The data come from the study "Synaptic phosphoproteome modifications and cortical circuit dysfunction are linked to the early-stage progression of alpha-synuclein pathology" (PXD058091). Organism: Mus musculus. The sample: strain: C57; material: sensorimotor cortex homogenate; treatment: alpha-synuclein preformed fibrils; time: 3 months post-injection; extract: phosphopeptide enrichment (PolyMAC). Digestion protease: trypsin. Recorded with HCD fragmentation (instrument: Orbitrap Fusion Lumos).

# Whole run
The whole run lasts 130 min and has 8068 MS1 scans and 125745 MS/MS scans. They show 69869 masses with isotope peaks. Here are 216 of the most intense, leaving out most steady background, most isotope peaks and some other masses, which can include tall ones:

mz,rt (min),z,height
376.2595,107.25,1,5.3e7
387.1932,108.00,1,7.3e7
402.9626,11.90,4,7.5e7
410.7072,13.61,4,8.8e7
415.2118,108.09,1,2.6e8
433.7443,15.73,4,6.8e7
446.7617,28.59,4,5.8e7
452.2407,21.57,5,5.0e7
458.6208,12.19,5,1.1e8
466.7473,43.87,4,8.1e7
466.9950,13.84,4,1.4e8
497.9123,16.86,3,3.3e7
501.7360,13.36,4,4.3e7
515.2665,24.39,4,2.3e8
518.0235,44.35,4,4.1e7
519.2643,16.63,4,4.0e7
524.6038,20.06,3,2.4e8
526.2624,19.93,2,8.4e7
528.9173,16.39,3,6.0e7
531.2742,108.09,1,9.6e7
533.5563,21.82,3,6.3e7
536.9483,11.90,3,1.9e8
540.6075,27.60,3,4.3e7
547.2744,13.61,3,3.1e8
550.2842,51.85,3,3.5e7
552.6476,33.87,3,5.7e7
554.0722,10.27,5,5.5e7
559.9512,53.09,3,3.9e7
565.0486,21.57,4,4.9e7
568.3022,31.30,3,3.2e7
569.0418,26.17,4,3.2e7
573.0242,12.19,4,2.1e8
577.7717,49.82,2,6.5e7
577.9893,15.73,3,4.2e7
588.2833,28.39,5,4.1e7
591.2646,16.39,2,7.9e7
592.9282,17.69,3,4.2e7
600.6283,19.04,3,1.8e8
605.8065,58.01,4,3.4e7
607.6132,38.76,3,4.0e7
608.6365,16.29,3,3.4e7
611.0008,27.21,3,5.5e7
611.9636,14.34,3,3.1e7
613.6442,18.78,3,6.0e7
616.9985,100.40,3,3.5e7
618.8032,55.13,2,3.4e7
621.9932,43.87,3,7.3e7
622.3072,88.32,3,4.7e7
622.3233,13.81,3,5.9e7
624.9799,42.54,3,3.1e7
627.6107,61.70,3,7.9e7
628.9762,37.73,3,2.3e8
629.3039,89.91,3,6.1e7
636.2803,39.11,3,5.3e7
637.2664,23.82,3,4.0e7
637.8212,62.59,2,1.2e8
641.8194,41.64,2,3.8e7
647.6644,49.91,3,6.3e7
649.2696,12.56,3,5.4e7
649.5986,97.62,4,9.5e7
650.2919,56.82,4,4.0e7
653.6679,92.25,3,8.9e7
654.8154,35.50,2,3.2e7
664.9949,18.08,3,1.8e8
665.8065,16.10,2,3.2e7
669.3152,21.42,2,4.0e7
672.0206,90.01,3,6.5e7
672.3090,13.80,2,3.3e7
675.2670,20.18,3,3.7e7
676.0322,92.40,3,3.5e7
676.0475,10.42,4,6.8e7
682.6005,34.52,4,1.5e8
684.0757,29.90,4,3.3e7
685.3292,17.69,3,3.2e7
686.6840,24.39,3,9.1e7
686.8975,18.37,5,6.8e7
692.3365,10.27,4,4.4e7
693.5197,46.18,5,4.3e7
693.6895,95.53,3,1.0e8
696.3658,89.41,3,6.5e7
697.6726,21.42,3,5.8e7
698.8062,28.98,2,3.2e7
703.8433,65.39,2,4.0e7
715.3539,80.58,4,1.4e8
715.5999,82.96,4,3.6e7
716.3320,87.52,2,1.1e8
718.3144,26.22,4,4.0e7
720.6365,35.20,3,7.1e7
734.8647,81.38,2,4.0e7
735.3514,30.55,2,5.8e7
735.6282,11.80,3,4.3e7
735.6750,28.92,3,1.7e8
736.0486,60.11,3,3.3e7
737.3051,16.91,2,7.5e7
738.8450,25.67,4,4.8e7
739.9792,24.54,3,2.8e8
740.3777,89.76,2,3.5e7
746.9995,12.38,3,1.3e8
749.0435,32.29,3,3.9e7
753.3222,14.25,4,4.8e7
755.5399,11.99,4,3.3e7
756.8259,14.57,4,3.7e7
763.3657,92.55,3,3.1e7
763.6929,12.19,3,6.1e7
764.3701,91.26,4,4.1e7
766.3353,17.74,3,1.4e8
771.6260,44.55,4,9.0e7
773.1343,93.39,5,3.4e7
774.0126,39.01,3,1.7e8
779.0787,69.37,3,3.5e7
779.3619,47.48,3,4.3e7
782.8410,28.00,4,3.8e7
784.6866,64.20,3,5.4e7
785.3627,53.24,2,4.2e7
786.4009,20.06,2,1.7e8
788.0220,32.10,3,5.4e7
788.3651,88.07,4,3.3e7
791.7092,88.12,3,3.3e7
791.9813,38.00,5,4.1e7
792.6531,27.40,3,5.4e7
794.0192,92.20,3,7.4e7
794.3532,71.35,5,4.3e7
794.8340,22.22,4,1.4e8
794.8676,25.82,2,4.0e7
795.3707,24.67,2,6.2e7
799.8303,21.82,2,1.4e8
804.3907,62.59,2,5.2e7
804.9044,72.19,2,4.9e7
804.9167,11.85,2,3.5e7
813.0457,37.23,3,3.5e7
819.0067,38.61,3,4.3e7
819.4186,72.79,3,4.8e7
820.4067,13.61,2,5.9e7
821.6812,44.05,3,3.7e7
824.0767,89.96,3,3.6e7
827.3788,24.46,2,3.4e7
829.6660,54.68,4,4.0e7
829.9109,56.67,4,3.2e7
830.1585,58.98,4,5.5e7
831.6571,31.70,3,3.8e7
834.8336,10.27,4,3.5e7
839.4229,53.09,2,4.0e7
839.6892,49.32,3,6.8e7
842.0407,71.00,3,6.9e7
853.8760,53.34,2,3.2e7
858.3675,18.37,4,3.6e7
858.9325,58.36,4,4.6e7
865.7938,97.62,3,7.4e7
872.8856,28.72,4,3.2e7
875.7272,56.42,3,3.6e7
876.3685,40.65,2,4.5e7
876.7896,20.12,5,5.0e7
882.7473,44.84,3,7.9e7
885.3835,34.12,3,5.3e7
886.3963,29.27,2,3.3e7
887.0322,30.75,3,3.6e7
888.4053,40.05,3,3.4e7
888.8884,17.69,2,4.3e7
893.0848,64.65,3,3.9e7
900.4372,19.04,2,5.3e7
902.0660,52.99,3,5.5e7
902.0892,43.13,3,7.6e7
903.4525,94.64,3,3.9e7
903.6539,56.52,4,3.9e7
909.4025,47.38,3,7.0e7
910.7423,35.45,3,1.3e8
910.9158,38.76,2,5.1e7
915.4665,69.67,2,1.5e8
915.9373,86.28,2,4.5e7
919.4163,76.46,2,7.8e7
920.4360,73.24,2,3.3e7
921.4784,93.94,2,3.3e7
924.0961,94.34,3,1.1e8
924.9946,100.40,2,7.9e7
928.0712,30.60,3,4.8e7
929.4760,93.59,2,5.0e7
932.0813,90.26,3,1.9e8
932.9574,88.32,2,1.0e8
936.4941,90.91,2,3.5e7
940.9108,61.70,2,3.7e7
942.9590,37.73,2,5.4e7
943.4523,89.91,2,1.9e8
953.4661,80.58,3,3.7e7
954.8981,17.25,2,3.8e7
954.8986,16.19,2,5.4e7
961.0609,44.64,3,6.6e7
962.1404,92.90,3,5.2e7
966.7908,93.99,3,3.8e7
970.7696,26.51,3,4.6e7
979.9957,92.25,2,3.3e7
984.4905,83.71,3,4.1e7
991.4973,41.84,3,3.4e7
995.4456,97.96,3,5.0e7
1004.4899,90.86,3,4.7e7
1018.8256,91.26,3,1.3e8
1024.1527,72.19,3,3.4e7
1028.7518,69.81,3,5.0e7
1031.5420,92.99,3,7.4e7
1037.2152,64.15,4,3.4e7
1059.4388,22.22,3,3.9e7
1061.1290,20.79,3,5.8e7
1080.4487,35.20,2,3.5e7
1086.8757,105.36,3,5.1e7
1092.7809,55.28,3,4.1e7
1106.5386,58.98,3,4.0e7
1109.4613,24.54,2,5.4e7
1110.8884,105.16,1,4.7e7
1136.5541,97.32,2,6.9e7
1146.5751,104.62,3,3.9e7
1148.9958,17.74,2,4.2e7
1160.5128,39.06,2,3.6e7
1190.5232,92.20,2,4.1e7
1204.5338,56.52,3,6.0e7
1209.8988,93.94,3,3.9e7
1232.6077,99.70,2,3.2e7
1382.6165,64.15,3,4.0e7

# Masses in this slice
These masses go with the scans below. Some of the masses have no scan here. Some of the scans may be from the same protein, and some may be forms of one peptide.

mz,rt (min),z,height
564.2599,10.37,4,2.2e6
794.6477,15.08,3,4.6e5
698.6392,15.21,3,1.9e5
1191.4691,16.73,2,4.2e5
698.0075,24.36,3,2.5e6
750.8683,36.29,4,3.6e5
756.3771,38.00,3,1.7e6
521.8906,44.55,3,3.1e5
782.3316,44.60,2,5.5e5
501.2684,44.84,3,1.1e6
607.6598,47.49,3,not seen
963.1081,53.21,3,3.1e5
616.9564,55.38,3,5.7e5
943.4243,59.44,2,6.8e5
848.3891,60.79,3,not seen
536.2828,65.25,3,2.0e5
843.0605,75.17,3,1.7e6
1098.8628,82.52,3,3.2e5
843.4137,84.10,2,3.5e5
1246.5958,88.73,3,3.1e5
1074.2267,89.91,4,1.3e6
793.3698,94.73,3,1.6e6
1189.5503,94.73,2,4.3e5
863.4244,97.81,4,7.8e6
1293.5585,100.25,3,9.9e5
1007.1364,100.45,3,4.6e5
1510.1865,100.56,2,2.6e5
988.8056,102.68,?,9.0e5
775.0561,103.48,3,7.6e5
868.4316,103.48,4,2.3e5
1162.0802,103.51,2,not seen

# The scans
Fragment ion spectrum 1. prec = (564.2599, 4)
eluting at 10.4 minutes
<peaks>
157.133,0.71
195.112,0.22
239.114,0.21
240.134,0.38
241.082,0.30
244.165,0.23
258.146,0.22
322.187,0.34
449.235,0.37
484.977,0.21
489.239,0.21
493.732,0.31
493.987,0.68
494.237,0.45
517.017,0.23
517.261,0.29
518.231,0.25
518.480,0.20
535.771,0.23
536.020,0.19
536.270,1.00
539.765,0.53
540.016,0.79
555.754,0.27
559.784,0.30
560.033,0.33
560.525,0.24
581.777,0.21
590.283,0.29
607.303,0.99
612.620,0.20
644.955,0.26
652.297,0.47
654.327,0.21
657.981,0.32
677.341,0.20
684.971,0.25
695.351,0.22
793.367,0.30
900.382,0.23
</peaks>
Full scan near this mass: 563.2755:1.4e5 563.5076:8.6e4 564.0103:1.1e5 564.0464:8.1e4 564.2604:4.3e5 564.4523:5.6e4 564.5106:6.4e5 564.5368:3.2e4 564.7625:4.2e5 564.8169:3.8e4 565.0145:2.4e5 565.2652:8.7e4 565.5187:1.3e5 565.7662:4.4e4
Best candidate: ALHTC[+57.0215]S[+79.9663]PTKKEQGEASSSQK 0.70; or ALHTC[+57.0215]SPT[+79.9663]KKEQGEASSSQK 0.10; or ALHT[+79.9663]C[+57.0215]SPTKKEQGEASSSQK 0.10
Localization is not certain.
Ion assignments for the first candidate:
a(2): 157.133
HT internal: 239.114
y(2)-NH3: 258.146
b(3): 322.187
y(4): 449.235
y(18)++++: 518.231
y(18)++++ 13C: 518.480
y(5): 536.270
precursor-H3PO4++++: 539.765
precursor-H3PO4++++ 13C: 540.016
y(6)-NH3: 590.283
y(6): 607.303
y(17)+++: 644.955
y(13)-H2O++: 695.351
y(8): 793.367

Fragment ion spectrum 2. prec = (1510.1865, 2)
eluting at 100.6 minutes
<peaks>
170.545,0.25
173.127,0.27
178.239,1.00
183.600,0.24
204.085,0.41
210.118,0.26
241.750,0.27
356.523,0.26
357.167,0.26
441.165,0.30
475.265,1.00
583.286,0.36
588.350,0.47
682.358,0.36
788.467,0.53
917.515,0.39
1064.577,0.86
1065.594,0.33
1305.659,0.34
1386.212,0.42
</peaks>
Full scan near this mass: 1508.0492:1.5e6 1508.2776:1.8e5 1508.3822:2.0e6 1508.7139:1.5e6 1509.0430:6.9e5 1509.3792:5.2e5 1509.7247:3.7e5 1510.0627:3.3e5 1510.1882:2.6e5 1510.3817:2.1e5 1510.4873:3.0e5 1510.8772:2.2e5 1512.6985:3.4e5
Best candidate: VGAGS[+79.9663]QTVETGSETEEEAIFESLIWAAK 0.40; or VGAGSQT[+79.9663]VETGSETEEEAIFESLIWAAK 0.20; or VGAGSQTVETGS[+79.9663]ETEEEAIFESLIWAAK 0.15; or VGAGSQTVETGSET[+79.9663]EEEAIFESLIWAAK 0.10
Localization is not certain.
Ion assignments for the first candidate:
y(4): 475.265
b(7)-H3PO4: 583.286
y(5): 588.350
b(8)-H3PO4: 682.358
y(7): 788.467
y(8): 917.515
y(9): 1064.577

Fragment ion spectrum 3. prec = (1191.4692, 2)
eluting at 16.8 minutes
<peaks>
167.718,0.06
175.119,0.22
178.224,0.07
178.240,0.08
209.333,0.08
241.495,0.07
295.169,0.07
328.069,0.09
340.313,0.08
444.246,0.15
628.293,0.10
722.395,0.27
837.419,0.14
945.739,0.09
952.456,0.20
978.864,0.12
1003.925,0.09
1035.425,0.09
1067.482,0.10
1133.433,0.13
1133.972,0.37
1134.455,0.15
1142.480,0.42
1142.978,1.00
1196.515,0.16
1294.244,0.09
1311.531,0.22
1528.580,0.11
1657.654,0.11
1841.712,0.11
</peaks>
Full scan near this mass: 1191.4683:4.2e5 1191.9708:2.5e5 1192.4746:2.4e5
Best candidate: KSLDS[+79.9663]DESEDEDDDYQQKR 0.75; or KSLDSDES[+79.9663]EDEDDDYQQKR 0.20
Localization is not certain.
Ion assignments for the first candidate:
y(1): 175.119
b(4): 444.246
b(6)-H3PO4: 628.293
y(5): 722.395
y(6): 837.419
y(7): 952.456
y(8): 1067.482
precursor-H3PO4++: 1142.480
precursor-H3PO4++ 13C: 1142.978
y(9): 1196.515
y(10): 1311.531

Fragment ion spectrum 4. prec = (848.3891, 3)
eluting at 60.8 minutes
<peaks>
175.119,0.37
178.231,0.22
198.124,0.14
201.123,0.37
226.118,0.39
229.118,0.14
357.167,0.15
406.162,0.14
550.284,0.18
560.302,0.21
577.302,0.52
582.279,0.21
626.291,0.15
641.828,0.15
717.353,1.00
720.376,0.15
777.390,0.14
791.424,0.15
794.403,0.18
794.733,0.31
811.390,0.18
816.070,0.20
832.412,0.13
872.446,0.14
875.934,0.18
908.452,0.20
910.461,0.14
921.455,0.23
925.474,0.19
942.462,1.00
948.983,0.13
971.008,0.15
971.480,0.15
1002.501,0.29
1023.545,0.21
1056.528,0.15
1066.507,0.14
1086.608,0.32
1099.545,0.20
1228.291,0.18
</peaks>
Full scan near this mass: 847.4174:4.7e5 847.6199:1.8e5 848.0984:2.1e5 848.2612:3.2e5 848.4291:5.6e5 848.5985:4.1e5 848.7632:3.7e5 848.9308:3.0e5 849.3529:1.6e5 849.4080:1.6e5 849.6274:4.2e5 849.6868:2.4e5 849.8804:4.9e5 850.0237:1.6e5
Best candidate: S[+79.9663]RSERDVLLDEPPQGLYDAM[+15.9949]R 0.60; or SRS[+79.9663]ERDVLLDEPPQGLYDAM[+15.9949]R 0.25
Localization is not certain.
Ion assignments for the first candidate:
y(1): 175.119
b(6)-H3PO4++: 357.167
b(6)++: 406.162
y(10)-CH4SO++: 550.284
b(10)-H3PO4++: 577.302
y(10)++: 582.279
b(10)++: 626.291
b(11)-H3PO4++: 641.828
y(7)-CH4SO: 777.390
b(8)-H3PO4: 925.474
y(17)++: 1002.501
y(9): 1066.507

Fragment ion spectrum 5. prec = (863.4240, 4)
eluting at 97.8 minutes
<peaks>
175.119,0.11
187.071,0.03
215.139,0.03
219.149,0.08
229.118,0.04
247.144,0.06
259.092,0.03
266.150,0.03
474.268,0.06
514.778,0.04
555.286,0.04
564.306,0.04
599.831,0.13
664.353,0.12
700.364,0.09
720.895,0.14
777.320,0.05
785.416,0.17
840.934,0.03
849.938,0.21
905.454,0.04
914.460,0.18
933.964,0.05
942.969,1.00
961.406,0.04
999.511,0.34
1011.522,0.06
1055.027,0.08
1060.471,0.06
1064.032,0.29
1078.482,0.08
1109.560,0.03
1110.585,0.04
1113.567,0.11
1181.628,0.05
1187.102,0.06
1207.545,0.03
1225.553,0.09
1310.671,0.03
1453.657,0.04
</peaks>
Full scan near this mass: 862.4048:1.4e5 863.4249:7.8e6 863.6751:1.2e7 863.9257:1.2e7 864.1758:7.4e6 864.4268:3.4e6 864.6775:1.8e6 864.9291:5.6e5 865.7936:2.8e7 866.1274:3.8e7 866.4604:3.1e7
Best candidate: AEKTS[+79.9663]PTPSVFVELGEEELEAVTARPEAVER 0.75; or AEKT[+79.9663]SPTPSVFVELGEEELEAVTARPEAVER 0.15; or AEKTSPT[+79.9663]PSVFVELGEEELEAVTARPEAVER 0.10
Localization is not certain.
Ion assignments for the first candidate:
y(1): 175.119
GE internal: 187.071
VF-CO internal: 219.149
VE internal: 229.118
VF internal: 247.144
EE internal: 259.092
y(4): 474.268
y(9)++: 514.778
y(11)++: 599.831
y(12)++: 664.353
y(6): 700.364
y(13)++: 720.895
b(7)-H2O: 777.320
y(14)++: 785.416
y(15)-H2O++: 840.934
y(15)++: 849.938
y(16)-H2O++: 905.454
y(16)++: 914.460
y(17)-H2O++: 933.964
y(17)++: 942.969
b(9)-H2O: 961.406
y(18)++: 999.511
y(9)-NH3: 1011.522
y(19)-H2O++: 1055.027
b(10)-H2O: 1060.471
y(19)++: 1064.032
b(10): 1078.482
y(10)-NH3: 1110.585
y(20)++: 1113.567
y(11)-NH3: 1181.628
y(21)++: 1187.102
b(11)-H2O: 1207.545
b(11): 1225.553
y(12)-NH3: 1310.671
b(13): 1453.657

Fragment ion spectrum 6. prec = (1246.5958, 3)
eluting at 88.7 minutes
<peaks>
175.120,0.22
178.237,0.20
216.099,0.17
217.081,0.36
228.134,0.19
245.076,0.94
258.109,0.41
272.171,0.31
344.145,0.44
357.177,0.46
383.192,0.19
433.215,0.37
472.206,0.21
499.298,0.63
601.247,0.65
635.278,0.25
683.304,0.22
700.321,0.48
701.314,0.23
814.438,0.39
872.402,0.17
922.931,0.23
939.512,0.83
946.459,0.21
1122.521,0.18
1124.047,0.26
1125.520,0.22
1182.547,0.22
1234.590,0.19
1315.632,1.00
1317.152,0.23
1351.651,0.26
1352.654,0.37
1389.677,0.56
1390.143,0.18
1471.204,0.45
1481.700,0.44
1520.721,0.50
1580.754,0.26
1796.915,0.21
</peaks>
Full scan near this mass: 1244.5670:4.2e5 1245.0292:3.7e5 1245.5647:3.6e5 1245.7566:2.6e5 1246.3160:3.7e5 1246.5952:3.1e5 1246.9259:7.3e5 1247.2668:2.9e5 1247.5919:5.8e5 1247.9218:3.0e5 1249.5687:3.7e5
Best candidate: DEVQEVVYFPAVDHDAESKVEC[+57.0215]TYISIDQVPR 0.90
Ion assignments:
y(1): 175.120
a(2): 217.081
b(2): 245.076
y(2): 272.171
b(3): 344.145
EVQ internal: 357.177
PAVD internal: 383.192
b(4): 472.206
y(4): 499.298
b(5): 601.247
PAVDHD internal: 635.278
b(6): 700.321
y(7): 814.438
b(15)++: 872.402
y(19)++: 1124.047
y(11): 1351.651
y(11) 13C: 1352.654

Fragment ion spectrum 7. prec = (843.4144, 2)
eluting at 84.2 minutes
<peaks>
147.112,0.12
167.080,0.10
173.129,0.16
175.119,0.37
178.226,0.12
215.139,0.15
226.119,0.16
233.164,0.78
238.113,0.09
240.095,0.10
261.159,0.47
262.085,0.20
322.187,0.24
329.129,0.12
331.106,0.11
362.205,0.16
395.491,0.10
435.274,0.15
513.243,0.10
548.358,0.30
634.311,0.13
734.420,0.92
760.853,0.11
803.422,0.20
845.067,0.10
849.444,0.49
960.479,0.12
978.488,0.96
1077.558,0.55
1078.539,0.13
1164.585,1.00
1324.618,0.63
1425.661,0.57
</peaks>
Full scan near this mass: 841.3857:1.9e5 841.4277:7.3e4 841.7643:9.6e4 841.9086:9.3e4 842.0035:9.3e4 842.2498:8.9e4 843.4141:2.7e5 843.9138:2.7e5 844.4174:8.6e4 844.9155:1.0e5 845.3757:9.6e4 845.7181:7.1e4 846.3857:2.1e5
Best candidate: FLTC[+57.0215]SVEDGELIFR 0.99
Ion assignments:
y(1): 175.119
LT internal: 215.139
a(2): 233.164
b(2): 261.159
TC[+57.0215] internal: 262.085
y(2): 322.187
b(3): 362.205
y(3): 435.274
y(4): 548.358
y(6): 734.420
y(7): 849.444
y(8)-H2O: 960.479
y(8): 978.488
y(9): 1077.558
y(10): 1164.585
y(11): 1324.618
y(12): 1425.661

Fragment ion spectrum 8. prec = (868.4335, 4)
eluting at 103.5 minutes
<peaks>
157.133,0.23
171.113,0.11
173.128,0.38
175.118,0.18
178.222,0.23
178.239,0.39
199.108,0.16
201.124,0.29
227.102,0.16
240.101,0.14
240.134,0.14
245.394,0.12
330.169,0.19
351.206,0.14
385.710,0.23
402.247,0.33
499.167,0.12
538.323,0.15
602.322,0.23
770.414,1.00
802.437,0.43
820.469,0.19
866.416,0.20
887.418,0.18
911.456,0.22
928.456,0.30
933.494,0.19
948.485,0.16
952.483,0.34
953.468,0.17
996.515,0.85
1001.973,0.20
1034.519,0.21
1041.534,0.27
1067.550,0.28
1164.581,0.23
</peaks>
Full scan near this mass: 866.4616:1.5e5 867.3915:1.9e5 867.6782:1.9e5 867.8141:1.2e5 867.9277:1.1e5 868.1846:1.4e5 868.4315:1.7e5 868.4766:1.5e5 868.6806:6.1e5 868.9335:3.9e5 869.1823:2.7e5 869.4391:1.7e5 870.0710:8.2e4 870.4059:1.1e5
Best candidate: SLEQLDELITDLVIDSRS[+79.9663]PAQAPEPAAEGLGR 0.70; or SLEQLDELITDLVIDS[+79.9663]RSPAQAPEPAAEGLGR 0.15
Localization is not certain.
Ion assignments for the first candidate:
GL internal: 171.113
a(2): 173.128
y(1): 175.118
PE-CO internal: 199.108
b(2): 201.124
PE internal: 227.102
PAA internal: 240.134
b(3): 330.169
y(8)++: 385.710
y(4): 402.247
y(6): 602.322
y(8): 770.414
y(17)++: 887.418
b(8): 928.456
y(19)-H3PO4++: 952.483
y(10): 996.515
b(9): 1041.534
y(11): 1067.550

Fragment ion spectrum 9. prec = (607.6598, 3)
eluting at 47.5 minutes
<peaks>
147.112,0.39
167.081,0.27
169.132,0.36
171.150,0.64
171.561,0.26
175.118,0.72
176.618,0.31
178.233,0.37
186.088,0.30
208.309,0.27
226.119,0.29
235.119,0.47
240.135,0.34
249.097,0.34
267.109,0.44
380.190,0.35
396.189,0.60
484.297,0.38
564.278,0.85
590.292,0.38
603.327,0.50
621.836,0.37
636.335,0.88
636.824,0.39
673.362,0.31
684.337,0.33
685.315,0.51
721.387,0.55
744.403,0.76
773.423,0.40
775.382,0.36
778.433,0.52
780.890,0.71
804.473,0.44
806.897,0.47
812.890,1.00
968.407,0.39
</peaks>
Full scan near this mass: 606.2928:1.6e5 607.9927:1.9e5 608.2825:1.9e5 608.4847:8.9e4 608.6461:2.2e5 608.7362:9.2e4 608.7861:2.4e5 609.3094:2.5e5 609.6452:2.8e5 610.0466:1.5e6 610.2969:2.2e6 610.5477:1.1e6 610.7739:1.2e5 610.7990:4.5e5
Best candidate: EHLAQLQEKAEQIAGR 0.90
Ion assignments:
y(1): 175.118
b(4)++: 226.119
b(2)-H2O: 249.097
b(2): 267.109
b(3): 380.190
y(11)++: 621.836
y(6): 673.362
y(13)++: 721.387
y(7): 744.403

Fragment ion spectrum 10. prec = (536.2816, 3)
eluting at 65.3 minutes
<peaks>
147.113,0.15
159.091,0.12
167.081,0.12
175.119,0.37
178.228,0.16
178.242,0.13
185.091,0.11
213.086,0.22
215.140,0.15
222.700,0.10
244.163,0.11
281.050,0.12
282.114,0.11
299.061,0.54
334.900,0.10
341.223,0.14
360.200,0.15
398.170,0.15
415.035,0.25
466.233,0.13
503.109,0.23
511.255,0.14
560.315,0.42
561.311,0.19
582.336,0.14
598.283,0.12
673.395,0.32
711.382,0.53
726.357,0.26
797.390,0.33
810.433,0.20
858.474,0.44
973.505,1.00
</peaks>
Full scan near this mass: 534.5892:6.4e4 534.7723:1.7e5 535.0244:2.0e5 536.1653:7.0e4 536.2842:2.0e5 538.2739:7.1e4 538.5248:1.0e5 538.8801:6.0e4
Best candidate: RPQTDQAVEFFIR 0.90
Ion assignments:
y(1): 175.119
b(4)-NH3: 466.233
y(4): 582.336
b(5): 598.283
y(5): 711.382
b(6): 726.357
b(7): 797.390

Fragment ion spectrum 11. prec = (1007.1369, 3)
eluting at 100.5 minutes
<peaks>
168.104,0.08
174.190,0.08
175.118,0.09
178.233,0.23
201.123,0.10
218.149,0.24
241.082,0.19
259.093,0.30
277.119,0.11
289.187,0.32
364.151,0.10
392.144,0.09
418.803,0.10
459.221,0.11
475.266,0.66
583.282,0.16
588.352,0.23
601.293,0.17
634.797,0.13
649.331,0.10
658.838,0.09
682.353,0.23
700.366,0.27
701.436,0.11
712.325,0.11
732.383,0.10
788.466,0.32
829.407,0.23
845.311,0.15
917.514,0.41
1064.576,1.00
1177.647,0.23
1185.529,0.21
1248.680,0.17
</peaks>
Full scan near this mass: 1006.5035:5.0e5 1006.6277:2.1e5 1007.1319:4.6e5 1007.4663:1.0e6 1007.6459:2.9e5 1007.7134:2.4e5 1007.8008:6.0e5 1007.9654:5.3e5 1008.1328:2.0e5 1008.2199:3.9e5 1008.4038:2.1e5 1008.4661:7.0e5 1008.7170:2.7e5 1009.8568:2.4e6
Best candidate: VGAGSQTVETGS[+79.9663]ETEEEAIFESLIWAAK 0.60; or VGAGSQTVETGSET[+79.9663]EEEAIFESLIWAAK 0.25; or VGAGSQTVET[+79.9663]GSETEEEAIFESLIWAAK 0.10
Localization is not certain.
Ion assignments for the first candidate:
y(2)-NH3: 201.123
y(2): 218.149
EE-H2O internal: 241.082
EE internal: 259.093
FE internal: 277.119
y(3): 289.187
FES internal: 364.151
y(4): 475.266
b(7)-H2O: 583.282
y(5): 588.352
b(7): 601.293
b(8)-H2O: 682.353
b(8): 700.366
y(6): 701.436
y(7): 788.466
b(9): 829.407
y(8): 917.514
y(9): 1064.576
y(10): 1177.647
b(13)-H3PO4: 1185.529
y(11): 1248.680

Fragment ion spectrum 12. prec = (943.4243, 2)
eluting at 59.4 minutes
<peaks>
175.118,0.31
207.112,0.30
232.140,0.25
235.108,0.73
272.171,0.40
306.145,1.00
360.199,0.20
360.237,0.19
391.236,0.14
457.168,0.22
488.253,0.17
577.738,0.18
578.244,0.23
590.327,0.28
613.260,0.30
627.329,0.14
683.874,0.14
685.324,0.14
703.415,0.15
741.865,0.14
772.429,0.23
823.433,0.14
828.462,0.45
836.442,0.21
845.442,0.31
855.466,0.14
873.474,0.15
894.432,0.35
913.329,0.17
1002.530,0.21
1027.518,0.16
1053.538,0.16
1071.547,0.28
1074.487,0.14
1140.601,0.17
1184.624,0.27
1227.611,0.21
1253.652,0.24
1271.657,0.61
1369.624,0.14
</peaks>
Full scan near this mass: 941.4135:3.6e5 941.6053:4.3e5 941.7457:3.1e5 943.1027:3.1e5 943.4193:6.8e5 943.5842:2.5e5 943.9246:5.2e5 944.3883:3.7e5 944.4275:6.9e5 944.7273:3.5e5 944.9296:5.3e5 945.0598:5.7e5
Best candidate: YAALSLS[+79.9663]ETS[+79.9663]LTEKGR 0.50; or YAALS[+79.9663]LSETS[+79.9663]LTEKGR 0.45
Localization is not certain.
Ion assignments for the first candidate:
y(1): 175.118
a(2): 207.112
y(2): 232.140
b(2): 235.108
b(3): 306.145
y(3): 360.237
b(5)-H2O: 488.253
y(5): 590.327
y(12)-H3PO4++: 685.324
y(6): 703.415
y(13)-H3PO4++: 741.865
y(7)-H3PO4: 772.429
y(8)-H3PO4: 873.474
precursor-H3PO4++: 894.432
y(9)-H3PO4: 1002.530
y(12)-H3PO4: 1369.624

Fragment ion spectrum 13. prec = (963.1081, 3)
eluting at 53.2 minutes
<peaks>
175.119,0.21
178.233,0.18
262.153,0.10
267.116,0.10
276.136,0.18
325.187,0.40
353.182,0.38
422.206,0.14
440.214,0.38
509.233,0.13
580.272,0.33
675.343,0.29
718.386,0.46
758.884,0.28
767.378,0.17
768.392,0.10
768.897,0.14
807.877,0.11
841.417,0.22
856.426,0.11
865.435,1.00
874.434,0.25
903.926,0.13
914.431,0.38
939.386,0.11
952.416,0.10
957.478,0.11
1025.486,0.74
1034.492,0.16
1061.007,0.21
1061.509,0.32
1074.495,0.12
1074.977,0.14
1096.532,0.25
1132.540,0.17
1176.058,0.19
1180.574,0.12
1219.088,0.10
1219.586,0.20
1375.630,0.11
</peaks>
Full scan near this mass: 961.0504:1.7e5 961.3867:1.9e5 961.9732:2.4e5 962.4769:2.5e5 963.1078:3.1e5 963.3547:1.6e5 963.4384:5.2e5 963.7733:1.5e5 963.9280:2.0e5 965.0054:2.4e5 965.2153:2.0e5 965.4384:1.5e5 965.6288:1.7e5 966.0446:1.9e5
Best candidate: [-17.0265]-QAGLSSAAAPFSSDSPRPTHPS[+79.9663]PQSSTR 0.85
Ion assignments:
y(1): 175.119
a(4): 325.187
b(4): 353.182
b(5)-H2O: 422.206
b(5): 440.214
b(6)-H2O: 509.233
b(7)-H2O: 580.272
y(6): 675.343
y(14)-H3PO4++: 758.884
y(14)++: 807.877
y(8)-H3PO4: 841.417
y(8): 939.386
y(17)++: 952.416
y(19)-H3PO4++: 1025.486
y(20)-H3PO4++: 1061.007
y(20)-H3PO4++ 13C: 1061.509
y(19)++: 1074.495
y(21)-H3PO4++: 1096.532
y(24)-H3PO4++: 1219.088
y(24)-H3PO4++ 13C: 1219.586

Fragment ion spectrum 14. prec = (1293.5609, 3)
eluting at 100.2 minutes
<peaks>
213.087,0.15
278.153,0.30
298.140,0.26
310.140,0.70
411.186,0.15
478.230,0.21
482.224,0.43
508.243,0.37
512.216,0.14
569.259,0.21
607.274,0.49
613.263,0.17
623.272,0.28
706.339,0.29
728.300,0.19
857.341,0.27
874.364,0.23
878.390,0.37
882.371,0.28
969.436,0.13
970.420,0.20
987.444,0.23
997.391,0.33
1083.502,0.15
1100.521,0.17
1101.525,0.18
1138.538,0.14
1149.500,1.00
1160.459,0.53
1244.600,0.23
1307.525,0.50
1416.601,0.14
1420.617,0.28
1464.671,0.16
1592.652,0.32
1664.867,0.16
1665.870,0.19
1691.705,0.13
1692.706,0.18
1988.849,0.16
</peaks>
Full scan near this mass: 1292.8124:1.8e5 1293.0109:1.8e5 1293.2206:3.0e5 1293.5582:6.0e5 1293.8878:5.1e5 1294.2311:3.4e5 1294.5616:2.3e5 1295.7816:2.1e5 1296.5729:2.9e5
Best candidate: QGLEAMDEILSS[+79.9663]PEPPDPAEVGDLFYDC[+57.0215]VDTEMK with an M+1 precursor 0.80; or QGLEAMDEILS[+79.9663]SPEPPDPAEVGDLFYDC[+57.0215]VDTEMK with an M+1 precursor 0.10
Localization is not certain.
Ion assignments for the first candidate:
PD internal: 213.087
y(2): 278.153
PAE internal: 298.140
PPD internal: 310.140
b(4)-NH3: 411.186
PPDPA internal: 478.230
b(5)-NH3: 482.224
y(4): 508.243
PAEVGD internal: 569.259
PPDPAE internal: 607.274
b(6)-NH3: 613.263
y(5): 623.272
b(7)-NH3: 728.300
b(8)-NH3: 857.341
b(8): 874.364
y(7): 882.371
b(9)-H2O: 969.436
b(9)-NH3: 970.420
b(9): 987.444
y(8): 997.391
b(10)-NH3: 1083.502
b(10): 1100.521
b(10) 13C: 1101.525
y(20)++: 1149.500
y(9): 1160.459
y(10): 1307.525
y(11): 1420.617
y(13): 1592.652
y(14): 1691.705
y(14) 13C: 1692.706
y(17): 1988.849

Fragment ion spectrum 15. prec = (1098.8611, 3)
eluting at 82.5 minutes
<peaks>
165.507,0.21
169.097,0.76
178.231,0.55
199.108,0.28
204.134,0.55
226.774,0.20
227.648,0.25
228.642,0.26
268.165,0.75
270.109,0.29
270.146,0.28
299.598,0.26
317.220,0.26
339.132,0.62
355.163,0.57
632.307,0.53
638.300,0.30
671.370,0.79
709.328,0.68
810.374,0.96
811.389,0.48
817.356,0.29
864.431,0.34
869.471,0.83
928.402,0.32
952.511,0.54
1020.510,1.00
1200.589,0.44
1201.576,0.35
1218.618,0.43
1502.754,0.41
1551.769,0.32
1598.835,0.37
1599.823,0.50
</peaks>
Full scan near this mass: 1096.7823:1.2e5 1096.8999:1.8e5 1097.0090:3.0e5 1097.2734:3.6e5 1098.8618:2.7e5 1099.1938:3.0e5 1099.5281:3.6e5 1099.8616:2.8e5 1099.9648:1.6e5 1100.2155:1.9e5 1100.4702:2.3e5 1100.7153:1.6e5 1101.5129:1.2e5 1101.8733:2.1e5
Best candidate: GDLSQHATPLPTPAVLPGDS[+79.9663]PIT[+79.9663]PTPEQIGK 0.90
Ion assignments:
PA internal: 169.097
TP internal: 199.108
y(2): 204.134
PAV internal: 268.165
PGD internal: 270.109
ATP internal: 270.146
y(3): 317.220
b(7)++: 355.163
b(6): 638.300
y(6): 671.370
b(7): 709.328
b(8): 810.374
y(8): 869.471
y(9)-H3PO4: 952.511
b(10): 1020.510
b(12)-H2O: 1200.589
b(12)-NH3: 1201.576
b(12): 1218.618
b(16): 1598.835

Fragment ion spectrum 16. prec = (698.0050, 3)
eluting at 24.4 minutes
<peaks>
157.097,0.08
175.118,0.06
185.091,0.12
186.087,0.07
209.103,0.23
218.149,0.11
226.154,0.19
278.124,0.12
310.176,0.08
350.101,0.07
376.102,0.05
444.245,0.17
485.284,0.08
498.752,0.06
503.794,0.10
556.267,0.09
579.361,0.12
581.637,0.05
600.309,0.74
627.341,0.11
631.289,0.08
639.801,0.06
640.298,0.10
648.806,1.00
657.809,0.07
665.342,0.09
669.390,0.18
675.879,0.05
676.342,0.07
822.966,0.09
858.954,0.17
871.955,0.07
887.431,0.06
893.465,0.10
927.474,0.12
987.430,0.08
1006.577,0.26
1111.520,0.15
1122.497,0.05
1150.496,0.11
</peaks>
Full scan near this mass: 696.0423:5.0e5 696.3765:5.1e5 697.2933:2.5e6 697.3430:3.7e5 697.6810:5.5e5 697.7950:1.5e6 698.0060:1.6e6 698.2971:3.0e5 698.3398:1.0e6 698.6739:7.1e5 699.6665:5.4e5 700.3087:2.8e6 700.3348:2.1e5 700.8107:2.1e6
Best candidate: AHS[+79.9663]PQGEGEIPLHRGEAVK 0.60
Ion assignments:
b(2): 209.103
b(3)-H3PO4: 278.124
b(3): 376.102
y(9)++: 503.794
precursor-H3PO4+++: 665.342
y(16)++: 858.954
y(17)-H3PO4++: 893.465
y(9): 1006.577

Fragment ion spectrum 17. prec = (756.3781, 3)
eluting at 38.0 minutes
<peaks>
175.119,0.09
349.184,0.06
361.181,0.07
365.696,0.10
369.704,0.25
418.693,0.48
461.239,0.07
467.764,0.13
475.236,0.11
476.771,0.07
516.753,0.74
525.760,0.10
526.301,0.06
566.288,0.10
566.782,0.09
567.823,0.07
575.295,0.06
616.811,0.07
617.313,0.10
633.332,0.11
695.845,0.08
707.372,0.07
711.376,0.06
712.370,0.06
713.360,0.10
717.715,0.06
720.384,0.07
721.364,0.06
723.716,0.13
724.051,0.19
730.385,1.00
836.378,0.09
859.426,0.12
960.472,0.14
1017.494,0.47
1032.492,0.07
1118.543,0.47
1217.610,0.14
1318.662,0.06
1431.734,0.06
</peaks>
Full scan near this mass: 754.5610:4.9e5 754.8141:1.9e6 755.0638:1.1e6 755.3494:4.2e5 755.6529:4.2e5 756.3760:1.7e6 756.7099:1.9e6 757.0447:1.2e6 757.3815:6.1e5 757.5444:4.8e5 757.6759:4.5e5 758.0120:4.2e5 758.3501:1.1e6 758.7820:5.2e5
Best candidate: RRS[+79.9663]IQDLTVTGTEPGQVSSR 0.99
Ion assignments:
y(1): 175.119
y(3): 349.184
b(5)++: 361.181
y(7)++: 365.696
b(6)-H3PO4++: 369.704
b(6)++: 418.693
b(7)++: 475.236
b(8)-H3PO4++: 476.771
b(8)-H2O++: 516.753
b(8)++: 525.760
b(9)-H3PO4++: 526.301
b(9)-H2O++: 566.288
b(9)-NH3++: 566.782
b(9)++: 575.295
b(10)-H2O++: 616.811
b(10)-H2O++ 13C: 617.313
y(6): 633.332
b(12)-H2O++: 695.845
y(14)-H2O++: 707.372
y(7)-H2O: 712.370
y(7)-NH3: 713.360
b(13)-H3PO4++: 720.384
precursor-H3PO4+++: 723.716
precursor-H3PO4+++ 13C: 724.051
y(7): 730.385
b(6): 836.378
y(8): 859.426
y(9): 960.472
y(10): 1017.494
b(8)-H2O: 1032.492
y(11): 1118.543
y(12): 1217.610
y(13): 1318.662
y(14): 1431.734

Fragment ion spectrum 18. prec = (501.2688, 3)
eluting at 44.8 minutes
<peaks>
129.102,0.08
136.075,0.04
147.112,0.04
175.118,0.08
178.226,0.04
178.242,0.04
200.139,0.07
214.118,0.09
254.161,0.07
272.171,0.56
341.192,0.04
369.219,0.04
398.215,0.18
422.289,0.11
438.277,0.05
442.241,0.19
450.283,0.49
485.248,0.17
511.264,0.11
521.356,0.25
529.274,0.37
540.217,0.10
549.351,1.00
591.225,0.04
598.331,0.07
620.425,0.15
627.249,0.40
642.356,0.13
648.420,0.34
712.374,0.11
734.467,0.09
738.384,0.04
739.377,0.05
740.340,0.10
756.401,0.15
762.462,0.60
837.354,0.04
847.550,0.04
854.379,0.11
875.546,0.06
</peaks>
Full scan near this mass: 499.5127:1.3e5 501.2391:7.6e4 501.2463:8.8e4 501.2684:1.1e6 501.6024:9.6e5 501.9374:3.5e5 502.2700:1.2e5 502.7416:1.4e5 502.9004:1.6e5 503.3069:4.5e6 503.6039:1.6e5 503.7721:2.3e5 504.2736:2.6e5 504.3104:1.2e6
Best candidate: RPPVVVNLSTS[+79.9663]PR 0.95
Ion assignments:
y(1): 175.118
VN internal: 214.118
b(2): 254.161
y(2): 272.171
y(3)-H3PO4: 341.192
a(4): 422.289
b(8)++: 438.277
y(4)-H3PO4: 442.241
b(4): 450.283
a(5): 521.356
y(5)-H3PO4: 529.274
y(4): 540.217
b(5): 549.351
a(6): 620.425
y(5): 627.249
y(6)-H3PO4: 642.356
b(6): 648.420
a(7): 734.467
y(6): 740.340
y(7)-H3PO4: 756.401
b(7): 762.462
y(7)-NH3: 837.354
a(8): 847.550
y(7): 854.379
b(8): 875.546

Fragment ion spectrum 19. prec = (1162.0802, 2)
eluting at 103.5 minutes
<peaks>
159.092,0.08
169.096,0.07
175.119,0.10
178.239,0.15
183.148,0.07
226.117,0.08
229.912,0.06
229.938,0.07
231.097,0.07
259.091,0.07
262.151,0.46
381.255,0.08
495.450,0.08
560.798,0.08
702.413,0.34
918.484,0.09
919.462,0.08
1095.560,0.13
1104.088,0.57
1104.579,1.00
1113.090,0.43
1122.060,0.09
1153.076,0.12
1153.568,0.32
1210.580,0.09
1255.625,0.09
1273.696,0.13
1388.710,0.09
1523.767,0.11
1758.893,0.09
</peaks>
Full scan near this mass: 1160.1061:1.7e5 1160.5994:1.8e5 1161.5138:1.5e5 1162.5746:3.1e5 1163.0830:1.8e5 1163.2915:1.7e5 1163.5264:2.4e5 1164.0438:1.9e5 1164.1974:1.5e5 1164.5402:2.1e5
Best candidate: QRS[+79.9663]LEQLDELITDLVIDSR 0.90
Ion assignments:
y(1): 175.119
y(2): 262.151
y(6): 702.413
y(8): 918.484
precursor-H3PO4++: 1113.090
precursor-H2O++: 1153.076
precursor-NH3++: 1153.568
y(11): 1273.696
y(12): 1388.710
b(13)-H3PO4: 1523.767
y(15): 1758.893

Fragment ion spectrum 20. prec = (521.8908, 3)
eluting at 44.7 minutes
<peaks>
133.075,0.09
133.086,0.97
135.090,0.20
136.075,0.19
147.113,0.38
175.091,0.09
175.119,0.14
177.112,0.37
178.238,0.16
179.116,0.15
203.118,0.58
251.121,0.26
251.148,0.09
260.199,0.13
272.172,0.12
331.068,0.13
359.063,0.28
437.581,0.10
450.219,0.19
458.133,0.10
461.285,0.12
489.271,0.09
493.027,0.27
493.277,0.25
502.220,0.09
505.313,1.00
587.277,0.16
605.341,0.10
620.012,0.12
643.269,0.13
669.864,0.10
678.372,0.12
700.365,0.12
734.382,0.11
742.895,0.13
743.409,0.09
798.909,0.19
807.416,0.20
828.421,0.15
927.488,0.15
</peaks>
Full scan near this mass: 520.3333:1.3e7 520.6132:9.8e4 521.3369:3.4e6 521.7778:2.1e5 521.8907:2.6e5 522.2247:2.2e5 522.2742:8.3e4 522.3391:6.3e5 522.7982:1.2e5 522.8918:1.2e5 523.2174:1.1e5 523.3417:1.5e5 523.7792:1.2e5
Best candidate: FMDY[+79.9663]VQLHSTDK 0.99
Ion assignments:
Y immonium: 136.075
y(1): 147.113
a(2): 251.121
y(4): 450.219
DY[+79.9663]V internal: 458.133
y(5): 587.277
y(6): 700.365
y(7): 828.421
y(8): 927.488

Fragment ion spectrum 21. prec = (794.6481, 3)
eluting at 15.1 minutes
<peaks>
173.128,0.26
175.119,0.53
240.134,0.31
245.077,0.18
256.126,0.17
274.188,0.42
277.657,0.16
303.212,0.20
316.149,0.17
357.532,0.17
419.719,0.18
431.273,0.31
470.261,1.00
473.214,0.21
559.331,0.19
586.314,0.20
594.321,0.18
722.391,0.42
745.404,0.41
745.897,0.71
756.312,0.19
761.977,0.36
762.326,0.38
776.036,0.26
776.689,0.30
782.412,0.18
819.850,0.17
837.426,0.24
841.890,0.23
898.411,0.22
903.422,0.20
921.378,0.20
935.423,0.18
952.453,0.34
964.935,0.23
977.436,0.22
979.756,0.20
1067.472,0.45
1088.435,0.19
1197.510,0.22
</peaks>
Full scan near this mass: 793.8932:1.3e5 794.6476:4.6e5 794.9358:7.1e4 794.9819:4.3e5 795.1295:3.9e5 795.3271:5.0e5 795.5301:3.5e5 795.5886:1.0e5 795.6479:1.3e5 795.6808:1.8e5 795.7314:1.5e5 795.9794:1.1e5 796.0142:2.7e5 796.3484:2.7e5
Best candidate: KS[+79.9663]LDSDESEDEDDDYQQKR 0.45; or KSLDS[+79.9663]DESEDEDDDYQQKR 0.30; or KSLDSDES[+79.9663]EDEDDDYQQKR 0.25
Localization is not certain.
Ion assignments for the first candidate:
y(1): 175.119
y(2): 303.212
LDS internal: 316.149
y(3): 431.273
y(4): 559.331
y(5): 722.391
precursor-H3PO4+++: 761.977
y(6): 837.426
y(7)-NH3: 935.423
y(7): 952.453
y(8): 1067.472
b(10)-H3PO4: 1088.435

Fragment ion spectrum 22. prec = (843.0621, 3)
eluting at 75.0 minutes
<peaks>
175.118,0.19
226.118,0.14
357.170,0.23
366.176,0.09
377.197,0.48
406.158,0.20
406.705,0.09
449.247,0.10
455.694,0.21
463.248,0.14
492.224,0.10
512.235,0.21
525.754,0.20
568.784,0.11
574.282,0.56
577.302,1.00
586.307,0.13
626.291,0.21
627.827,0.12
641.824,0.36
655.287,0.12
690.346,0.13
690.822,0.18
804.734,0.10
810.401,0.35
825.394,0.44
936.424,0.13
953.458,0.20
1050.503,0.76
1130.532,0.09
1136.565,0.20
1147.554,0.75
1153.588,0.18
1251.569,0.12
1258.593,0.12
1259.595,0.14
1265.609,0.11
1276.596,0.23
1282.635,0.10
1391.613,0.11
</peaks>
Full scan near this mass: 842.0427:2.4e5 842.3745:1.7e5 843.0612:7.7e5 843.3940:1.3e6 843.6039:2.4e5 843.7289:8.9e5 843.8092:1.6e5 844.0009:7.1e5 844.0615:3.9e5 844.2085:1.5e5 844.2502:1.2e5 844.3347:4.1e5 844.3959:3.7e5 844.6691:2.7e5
Best candidate: SRS[+79.9663]ERDVLLDEPPQGLYDAMR 0.60; or S[+79.9663]RSERDVLLDEPPQGLYDAMR 0.40
Localization is not certain.
Ion assignments for the first candidate:
y(1): 175.118
PQ internal: 226.118
b(6)-H3PO4++: 357.170
y(3): 377.197
b(6)++: 406.158
b(7)-H3PO4++: 406.705
b(7)++: 455.694
b(8)-H3PO4++: 463.248
y(4): 492.224
b(8)++: 512.235
y(9)++: 525.754
b(9)++: 568.784
y(10)++: 574.282
b(10)-H3PO4++: 577.302
b(10)++: 626.291
b(11)-H3PO4++: 641.824
y(5): 655.287
b(12)-H3PO4++: 690.346
b(11)++: 690.822
precursor-H3PO4+++: 810.401
y(7): 825.394
y(8)-NH3: 936.424
y(8): 953.458
y(9): 1050.503
y(10)-NH3: 1130.532
y(10): 1147.554
b(10)-H3PO4: 1153.588
b(10): 1251.569
y(11)-H2O: 1258.593
y(11)-H2O 13C: 1259.595
y(11): 1276.596
b(11)-H3PO4: 1282.635
y(12): 1391.613

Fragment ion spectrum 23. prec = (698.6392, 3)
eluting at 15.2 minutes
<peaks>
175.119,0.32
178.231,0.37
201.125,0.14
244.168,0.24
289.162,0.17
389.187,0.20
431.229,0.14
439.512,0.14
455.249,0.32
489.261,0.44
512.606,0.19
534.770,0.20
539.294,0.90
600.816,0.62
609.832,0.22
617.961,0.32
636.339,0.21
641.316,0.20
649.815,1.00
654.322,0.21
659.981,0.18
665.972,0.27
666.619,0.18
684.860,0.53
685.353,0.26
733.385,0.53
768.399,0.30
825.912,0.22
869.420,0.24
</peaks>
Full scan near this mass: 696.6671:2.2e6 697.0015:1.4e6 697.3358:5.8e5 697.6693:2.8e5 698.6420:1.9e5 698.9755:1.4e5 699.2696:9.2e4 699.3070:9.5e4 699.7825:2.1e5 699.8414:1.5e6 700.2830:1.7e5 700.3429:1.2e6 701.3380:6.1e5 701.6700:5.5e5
Best candidate: GS[+79.9663]N[+0.9840]SDSPPGHPAPAPSPERR 0.60; or GSNSDS[+79.9663]PPGHPAPAPSPERR with an M+1 precursor 0.15; or GSNS[+79.9663]DSPPGHPAPAPSPERR with an M+1 precursor 0.10; or GS[+79.9663]NSDSPPGHPAPAPSPERR with an M+1 precursor 0.05
Ion assignments for the first candidate:
y(1): 175.119
y(8)++: 455.249
y(10)++: 539.294
y(12)++: 636.339
y(13)++: 684.860
y(14)++: 733.385
y(17)-NH3++: 869.420

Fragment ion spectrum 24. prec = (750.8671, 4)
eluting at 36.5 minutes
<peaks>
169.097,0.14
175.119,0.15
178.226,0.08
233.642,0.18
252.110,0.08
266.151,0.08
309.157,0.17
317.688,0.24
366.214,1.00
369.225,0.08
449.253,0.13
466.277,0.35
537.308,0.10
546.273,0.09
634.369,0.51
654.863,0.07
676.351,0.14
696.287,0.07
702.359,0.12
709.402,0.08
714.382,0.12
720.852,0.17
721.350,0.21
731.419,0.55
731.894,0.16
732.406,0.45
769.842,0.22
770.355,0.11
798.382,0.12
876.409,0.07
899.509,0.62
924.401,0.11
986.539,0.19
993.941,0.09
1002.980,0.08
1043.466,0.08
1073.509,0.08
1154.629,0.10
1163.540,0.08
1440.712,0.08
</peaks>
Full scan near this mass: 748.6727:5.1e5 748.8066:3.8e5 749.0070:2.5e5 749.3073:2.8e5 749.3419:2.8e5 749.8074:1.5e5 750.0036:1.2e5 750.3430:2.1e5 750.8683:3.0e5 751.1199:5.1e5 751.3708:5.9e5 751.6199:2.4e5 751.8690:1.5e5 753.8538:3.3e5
Best candidate: GGHNKIS[+79.9663]PSGPGGSGPAPGPGPASPAPPAPPPR 0.75; or GGHNKISPSGPGGS[+79.9663]GPAPGPGPASPAPPAPPPR 0.10; or GGHNKISPS[+79.9663]GPGGSGPAPGPGPASPAPPAPPPR 0.05
Localization is not certain.
Ion assignments for the first candidate:
PA internal: 169.097
y(1): 175.119
y(4)++: 233.642
b(3): 252.110
PAP internal: 266.151
PGPG internal: 309.157
y(6)++: 317.688
y(7)++: 366.214
y(3): 369.225
y(4)-NH3: 449.253
y(4): 466.277
y(5): 537.308
y(6): 634.369
y(14)++: 654.863
b(7)-H3PO4: 676.351
b(17)-H3PO4++: 720.852
b(17)-H3PO4++ 13C: 721.350
y(7): 731.419
y(16)++: 731.894
b(17)++: 769.842
y(9): 899.509
y(10): 986.539
y(12): 1154.629
b(17)-H3PO4: 1440.712

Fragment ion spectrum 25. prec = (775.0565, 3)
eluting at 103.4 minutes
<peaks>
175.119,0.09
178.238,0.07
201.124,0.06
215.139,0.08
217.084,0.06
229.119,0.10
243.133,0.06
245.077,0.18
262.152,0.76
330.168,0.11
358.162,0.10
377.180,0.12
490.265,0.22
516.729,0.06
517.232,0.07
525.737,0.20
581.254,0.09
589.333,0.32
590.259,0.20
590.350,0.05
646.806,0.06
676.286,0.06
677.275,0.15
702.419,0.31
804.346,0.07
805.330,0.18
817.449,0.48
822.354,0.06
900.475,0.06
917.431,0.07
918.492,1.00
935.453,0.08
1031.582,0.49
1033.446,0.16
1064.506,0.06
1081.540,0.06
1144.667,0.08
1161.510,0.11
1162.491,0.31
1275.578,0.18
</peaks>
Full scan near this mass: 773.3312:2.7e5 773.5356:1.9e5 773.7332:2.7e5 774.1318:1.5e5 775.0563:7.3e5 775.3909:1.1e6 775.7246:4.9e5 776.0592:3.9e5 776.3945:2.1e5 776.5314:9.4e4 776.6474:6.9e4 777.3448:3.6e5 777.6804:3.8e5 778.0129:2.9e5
The same neutral mass as scan 19, in a different charge state and at about the same time. Recurring here: that scan's y(1), y(2), y(6) and y(8).
Best candidate: QRS[+79.9663]LEQLDELITDLVIDSR 0.99
Ion assignments:
y(1): 175.119
LD-CO internal: 201.124
IT internal: 215.139
TD internal: 217.084
LD internal: 229.119
LE internal: 243.133
DE internal: 245.077
y(2): 262.152
ITD internal: 330.168
LDE internal: 358.162
y(3): 377.180
y(4): 490.265
b(8)-H2O++: 516.729
b(8)-NH3++: 517.232
b(8)++: 525.737
b(9)-H2O++: 581.254
y(5): 589.333
b(9)++: 590.259
b(10)++: 646.806
b(5)-H2O: 676.286
b(5)-NH3: 677.275
y(6): 702.419
b(6)-H2O: 804.346
b(6)-NH3: 805.330
y(7): 817.449
b(6): 822.354
y(8)-H2O: 900.475
b(7)-H2O: 917.431
y(8): 918.492
b(7): 935.453
y(9): 1031.582
b(8)-NH3: 1033.446
b(9)-H3PO4: 1081.540
y(10): 1144.667
b(9)-H2O: 1161.510
b(9)-NH3: 1162.491
b(10)-NH3: 1275.578

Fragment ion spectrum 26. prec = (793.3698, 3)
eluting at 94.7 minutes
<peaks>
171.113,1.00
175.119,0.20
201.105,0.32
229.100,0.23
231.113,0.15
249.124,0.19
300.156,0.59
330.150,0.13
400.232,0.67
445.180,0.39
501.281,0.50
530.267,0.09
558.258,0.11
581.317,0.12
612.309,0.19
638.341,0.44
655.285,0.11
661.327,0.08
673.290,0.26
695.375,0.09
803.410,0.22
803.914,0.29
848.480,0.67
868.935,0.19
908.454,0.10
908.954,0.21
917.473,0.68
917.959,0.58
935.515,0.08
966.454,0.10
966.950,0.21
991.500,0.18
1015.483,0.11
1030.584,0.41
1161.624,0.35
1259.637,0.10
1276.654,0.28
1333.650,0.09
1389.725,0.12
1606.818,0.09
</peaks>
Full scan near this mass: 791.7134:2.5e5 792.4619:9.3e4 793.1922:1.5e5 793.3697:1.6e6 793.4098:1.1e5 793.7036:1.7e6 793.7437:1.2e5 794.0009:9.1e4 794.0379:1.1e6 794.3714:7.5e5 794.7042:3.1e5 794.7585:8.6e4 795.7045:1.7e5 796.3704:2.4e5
Best candidate: GLEFPMTDLDMLS[+79.9663]PIHTPQR 0.99
Ion assignments:
b(2): 171.113
y(1): 175.119
PM-CO internal: 201.105
PM internal: 229.100
b(3): 300.156
PMT internal: 330.150
y(3): 400.232
PMTD internal: 445.180
y(4): 501.281
PMTDL internal: 558.258
y(10)-H3PO4++: 581.317
y(5): 638.341
PMTDLD internal: 673.290
y(12)-H3PO4++: 695.375
y(14)-H3PO4++: 803.410
y(14)-H3PO4++ 13C: 803.914
y(7): 848.480
y(15)-H3PO4++: 868.935
y(16)++: 966.454
y(16)++ 13C: 966.950
y(8): 1015.483
y(9)-H3PO4: 1030.584
y(10)-H3PO4: 1161.624
y(11)-H3PO4: 1276.654
y(12)-H3PO4: 1389.725

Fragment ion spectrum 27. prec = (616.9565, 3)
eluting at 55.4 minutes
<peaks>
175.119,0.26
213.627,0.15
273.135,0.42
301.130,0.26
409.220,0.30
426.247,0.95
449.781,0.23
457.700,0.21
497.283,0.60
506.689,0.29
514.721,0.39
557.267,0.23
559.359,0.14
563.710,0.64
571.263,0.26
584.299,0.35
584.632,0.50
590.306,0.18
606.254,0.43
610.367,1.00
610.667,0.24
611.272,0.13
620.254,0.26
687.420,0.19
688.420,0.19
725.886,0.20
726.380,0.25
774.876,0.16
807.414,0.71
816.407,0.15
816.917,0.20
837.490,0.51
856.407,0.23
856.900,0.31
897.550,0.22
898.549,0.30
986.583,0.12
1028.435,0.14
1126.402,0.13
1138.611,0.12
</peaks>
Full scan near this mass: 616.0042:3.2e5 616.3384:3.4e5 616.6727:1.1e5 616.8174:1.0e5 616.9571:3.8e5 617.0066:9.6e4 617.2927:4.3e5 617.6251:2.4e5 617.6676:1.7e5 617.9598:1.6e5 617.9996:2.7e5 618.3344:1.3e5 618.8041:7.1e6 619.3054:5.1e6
Best candidate: HYSRS[+79.9663]WDNILAPGPR 0.70; or HYS[+79.9663]RSWDNILAPGPR 0.30
Localization is not certain.
Ion assignments for the first candidate:
y(1): 175.119
y(4)++: 213.627
a(2): 273.135
b(2): 301.130
y(4)-NH3: 409.220
y(4): 426.247
b(7)-H3PO4++: 457.700
y(5): 497.283
b(7)++: 506.689
b(8)-H3PO4++: 514.721
b(8)++: 563.710
b(9)-H3PO4++: 571.263
precursor-H3PO4+++: 584.299
precursor-H3PO4+++ 13C: 584.632
y(6): 610.367
precursor-NH3+++: 611.272
b(9)++: 620.254
y(13)-H3PO4++: 725.886
y(13)++: 774.876
y(14)-H3PO4++: 807.414
y(8): 837.490
y(14)++: 856.407
b(8)-H3PO4: 1028.435
b(8): 1126.402
y(10): 1138.611

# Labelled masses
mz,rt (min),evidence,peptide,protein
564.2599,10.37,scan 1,ALHTC[+57.0215]S[+79.9663]PTKKEQGEASSSQK (site uncertain),Kcnq5
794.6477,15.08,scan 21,KS[+79.9663]LDSDESEDEDDDYQQKR (site uncertain),Pdap1
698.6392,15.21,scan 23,GS[+79.9663]N[+0.9840]SDSPPGHPAPAPSPERR (modification uncertain),Ankrd63
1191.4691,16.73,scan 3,KSLDS[+79.9663]DESEDEDDDYQQKR (site uncertain),Pdap1
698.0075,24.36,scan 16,AHS[+79.9663]PQGEGEIPLHRGEAVK (uncertain),"Shank3, if the peptide is right"
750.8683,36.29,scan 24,GGHNKIS[+79.9663]PSGPGGSGPAPGPGPASPAPPAPPPR (site uncertain),Shank3
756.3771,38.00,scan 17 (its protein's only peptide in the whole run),RRS[+79.9663]IQDLTVTGTEPGQVSSR,Map3k7 (rests on one peptide)
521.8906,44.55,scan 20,FMDY[+79.9663]VQLHSTDK,Shank3
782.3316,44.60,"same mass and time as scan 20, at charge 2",FMDY[+79.9663]VQLHSTDK,Shank3
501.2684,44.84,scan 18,RPPVVVNLSTS[+79.9663]PR,Ajm1
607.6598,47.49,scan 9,EHLAQLQEKAEQIAGR,Phyhip
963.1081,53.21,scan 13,[-17.0265]-QAGLSSAAAPFSSDSPRPTHPS[+79.9663]PQSSTR,Camsap2
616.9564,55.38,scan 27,HYSRS[+79.9663]WDNILAPGPR (site uncertain),Ajm1
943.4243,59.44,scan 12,YAALSLS[+79.9663]ETS[+79.9663]LTEKGR (site uncertain),Ajm1
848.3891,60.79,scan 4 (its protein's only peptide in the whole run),S[+79.9663]RSERDVLLDEPPQGLYDAM[+15.9949]R (site uncertain),Slc18a3 (rests on one peptide)
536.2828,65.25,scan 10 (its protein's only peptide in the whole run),RPQTDQAVEFFIR,Smap1 (rests on one peptide)
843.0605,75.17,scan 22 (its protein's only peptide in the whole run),SRS[+79.9663]ERDVLLDEPPQGLYDAMR (site uncertain),Slc18a3 (rests on one peptide)
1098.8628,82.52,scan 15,GDLSQHATPLPTPAVLPGDS[+79.9663]PIT[+79.9663]PTPEQIGK,Tom1
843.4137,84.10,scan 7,FLTC[+57.0215]SVEDGELIFR,Phyhip
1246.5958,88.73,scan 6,DEVQEVVYFPAVDHDAESKVEC[+57.0215]TYISIDQVPR,Scrn1
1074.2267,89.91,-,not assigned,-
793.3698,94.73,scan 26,GLEFPMTDLDMLS[+79.9663]PIHTPQR,Tom1
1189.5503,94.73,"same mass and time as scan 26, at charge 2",GLEFPMTDLDMLS[+79.9663]PIHTPQR,Tom1
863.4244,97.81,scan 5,AEKTS[+79.9663]PTPSVFVELGEEELEAVTARPEAVER (site uncertain),Bcl2l13
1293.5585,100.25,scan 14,QGLEAMDEILSS[+79.9663]PEPPDPAEVGDLFYDC[+57.0215]VDTEMK with an M+1 precursor (site uncertain),Scrn1
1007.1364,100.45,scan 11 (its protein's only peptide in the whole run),VGAGSQTVETGS[+79.9663]ETEEEAIFESLIWAAK (site uncertain),Gprasp1 (rests on one peptide)
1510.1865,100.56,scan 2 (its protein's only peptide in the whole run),VGAGS[+79.9663]QTVETGSETEEEAIFESLIWAAK (only a guess),"Gprasp1, if the peptide is right (rests on one peptide)"
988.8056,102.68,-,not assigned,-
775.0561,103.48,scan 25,QRS[+79.9663]LEQLDELITDLVIDSR,Ajm1
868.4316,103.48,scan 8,SLEQLDELITDLVIDSRS[+79.9663]PAQAPEPAAEGLGR (site uncertain),Ajm1
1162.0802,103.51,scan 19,QRS[+79.9663]LEQLDELITDLVIDSR,Ajm1

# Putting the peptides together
- Scans 6 and 14: 2 peptides of Secernin-1 (Scrn1, Q9CZC8). These scans cover residues 33-64 and 378-411 of its 414 residues.
- Scans 7 and 9: 2 peptides of Phytanoyl-CoA hydroxylase-interacting protein (Phyhip, Q8K0S0). These scans cover residues 118-133 and 264-277 of its 330 residues.
- Scans 8, 12, 18, 19, 25 and 27: 5 peptides of Apical junction component 1 homolog (Ajm1, A2AJA9). These scans cover residues 444-458, 489-501, 503-518 and 574-607 of its 974 residues.
- Scans 15 and 26: 2 peptides of Target of Myb1 membrane trafficking protein (Tom1, O88746). These scans cover residues 148-167 and 189-219 of its 492 residues.
- Scans 20 and 24: 2 peptides of SH3 and multiple ankyrin repeat domains protein 3 (Shank3, Q4ACU6). These scans cover residues 119-130 and 428-460 of its 1730 residues. Scan 16 may belong here too.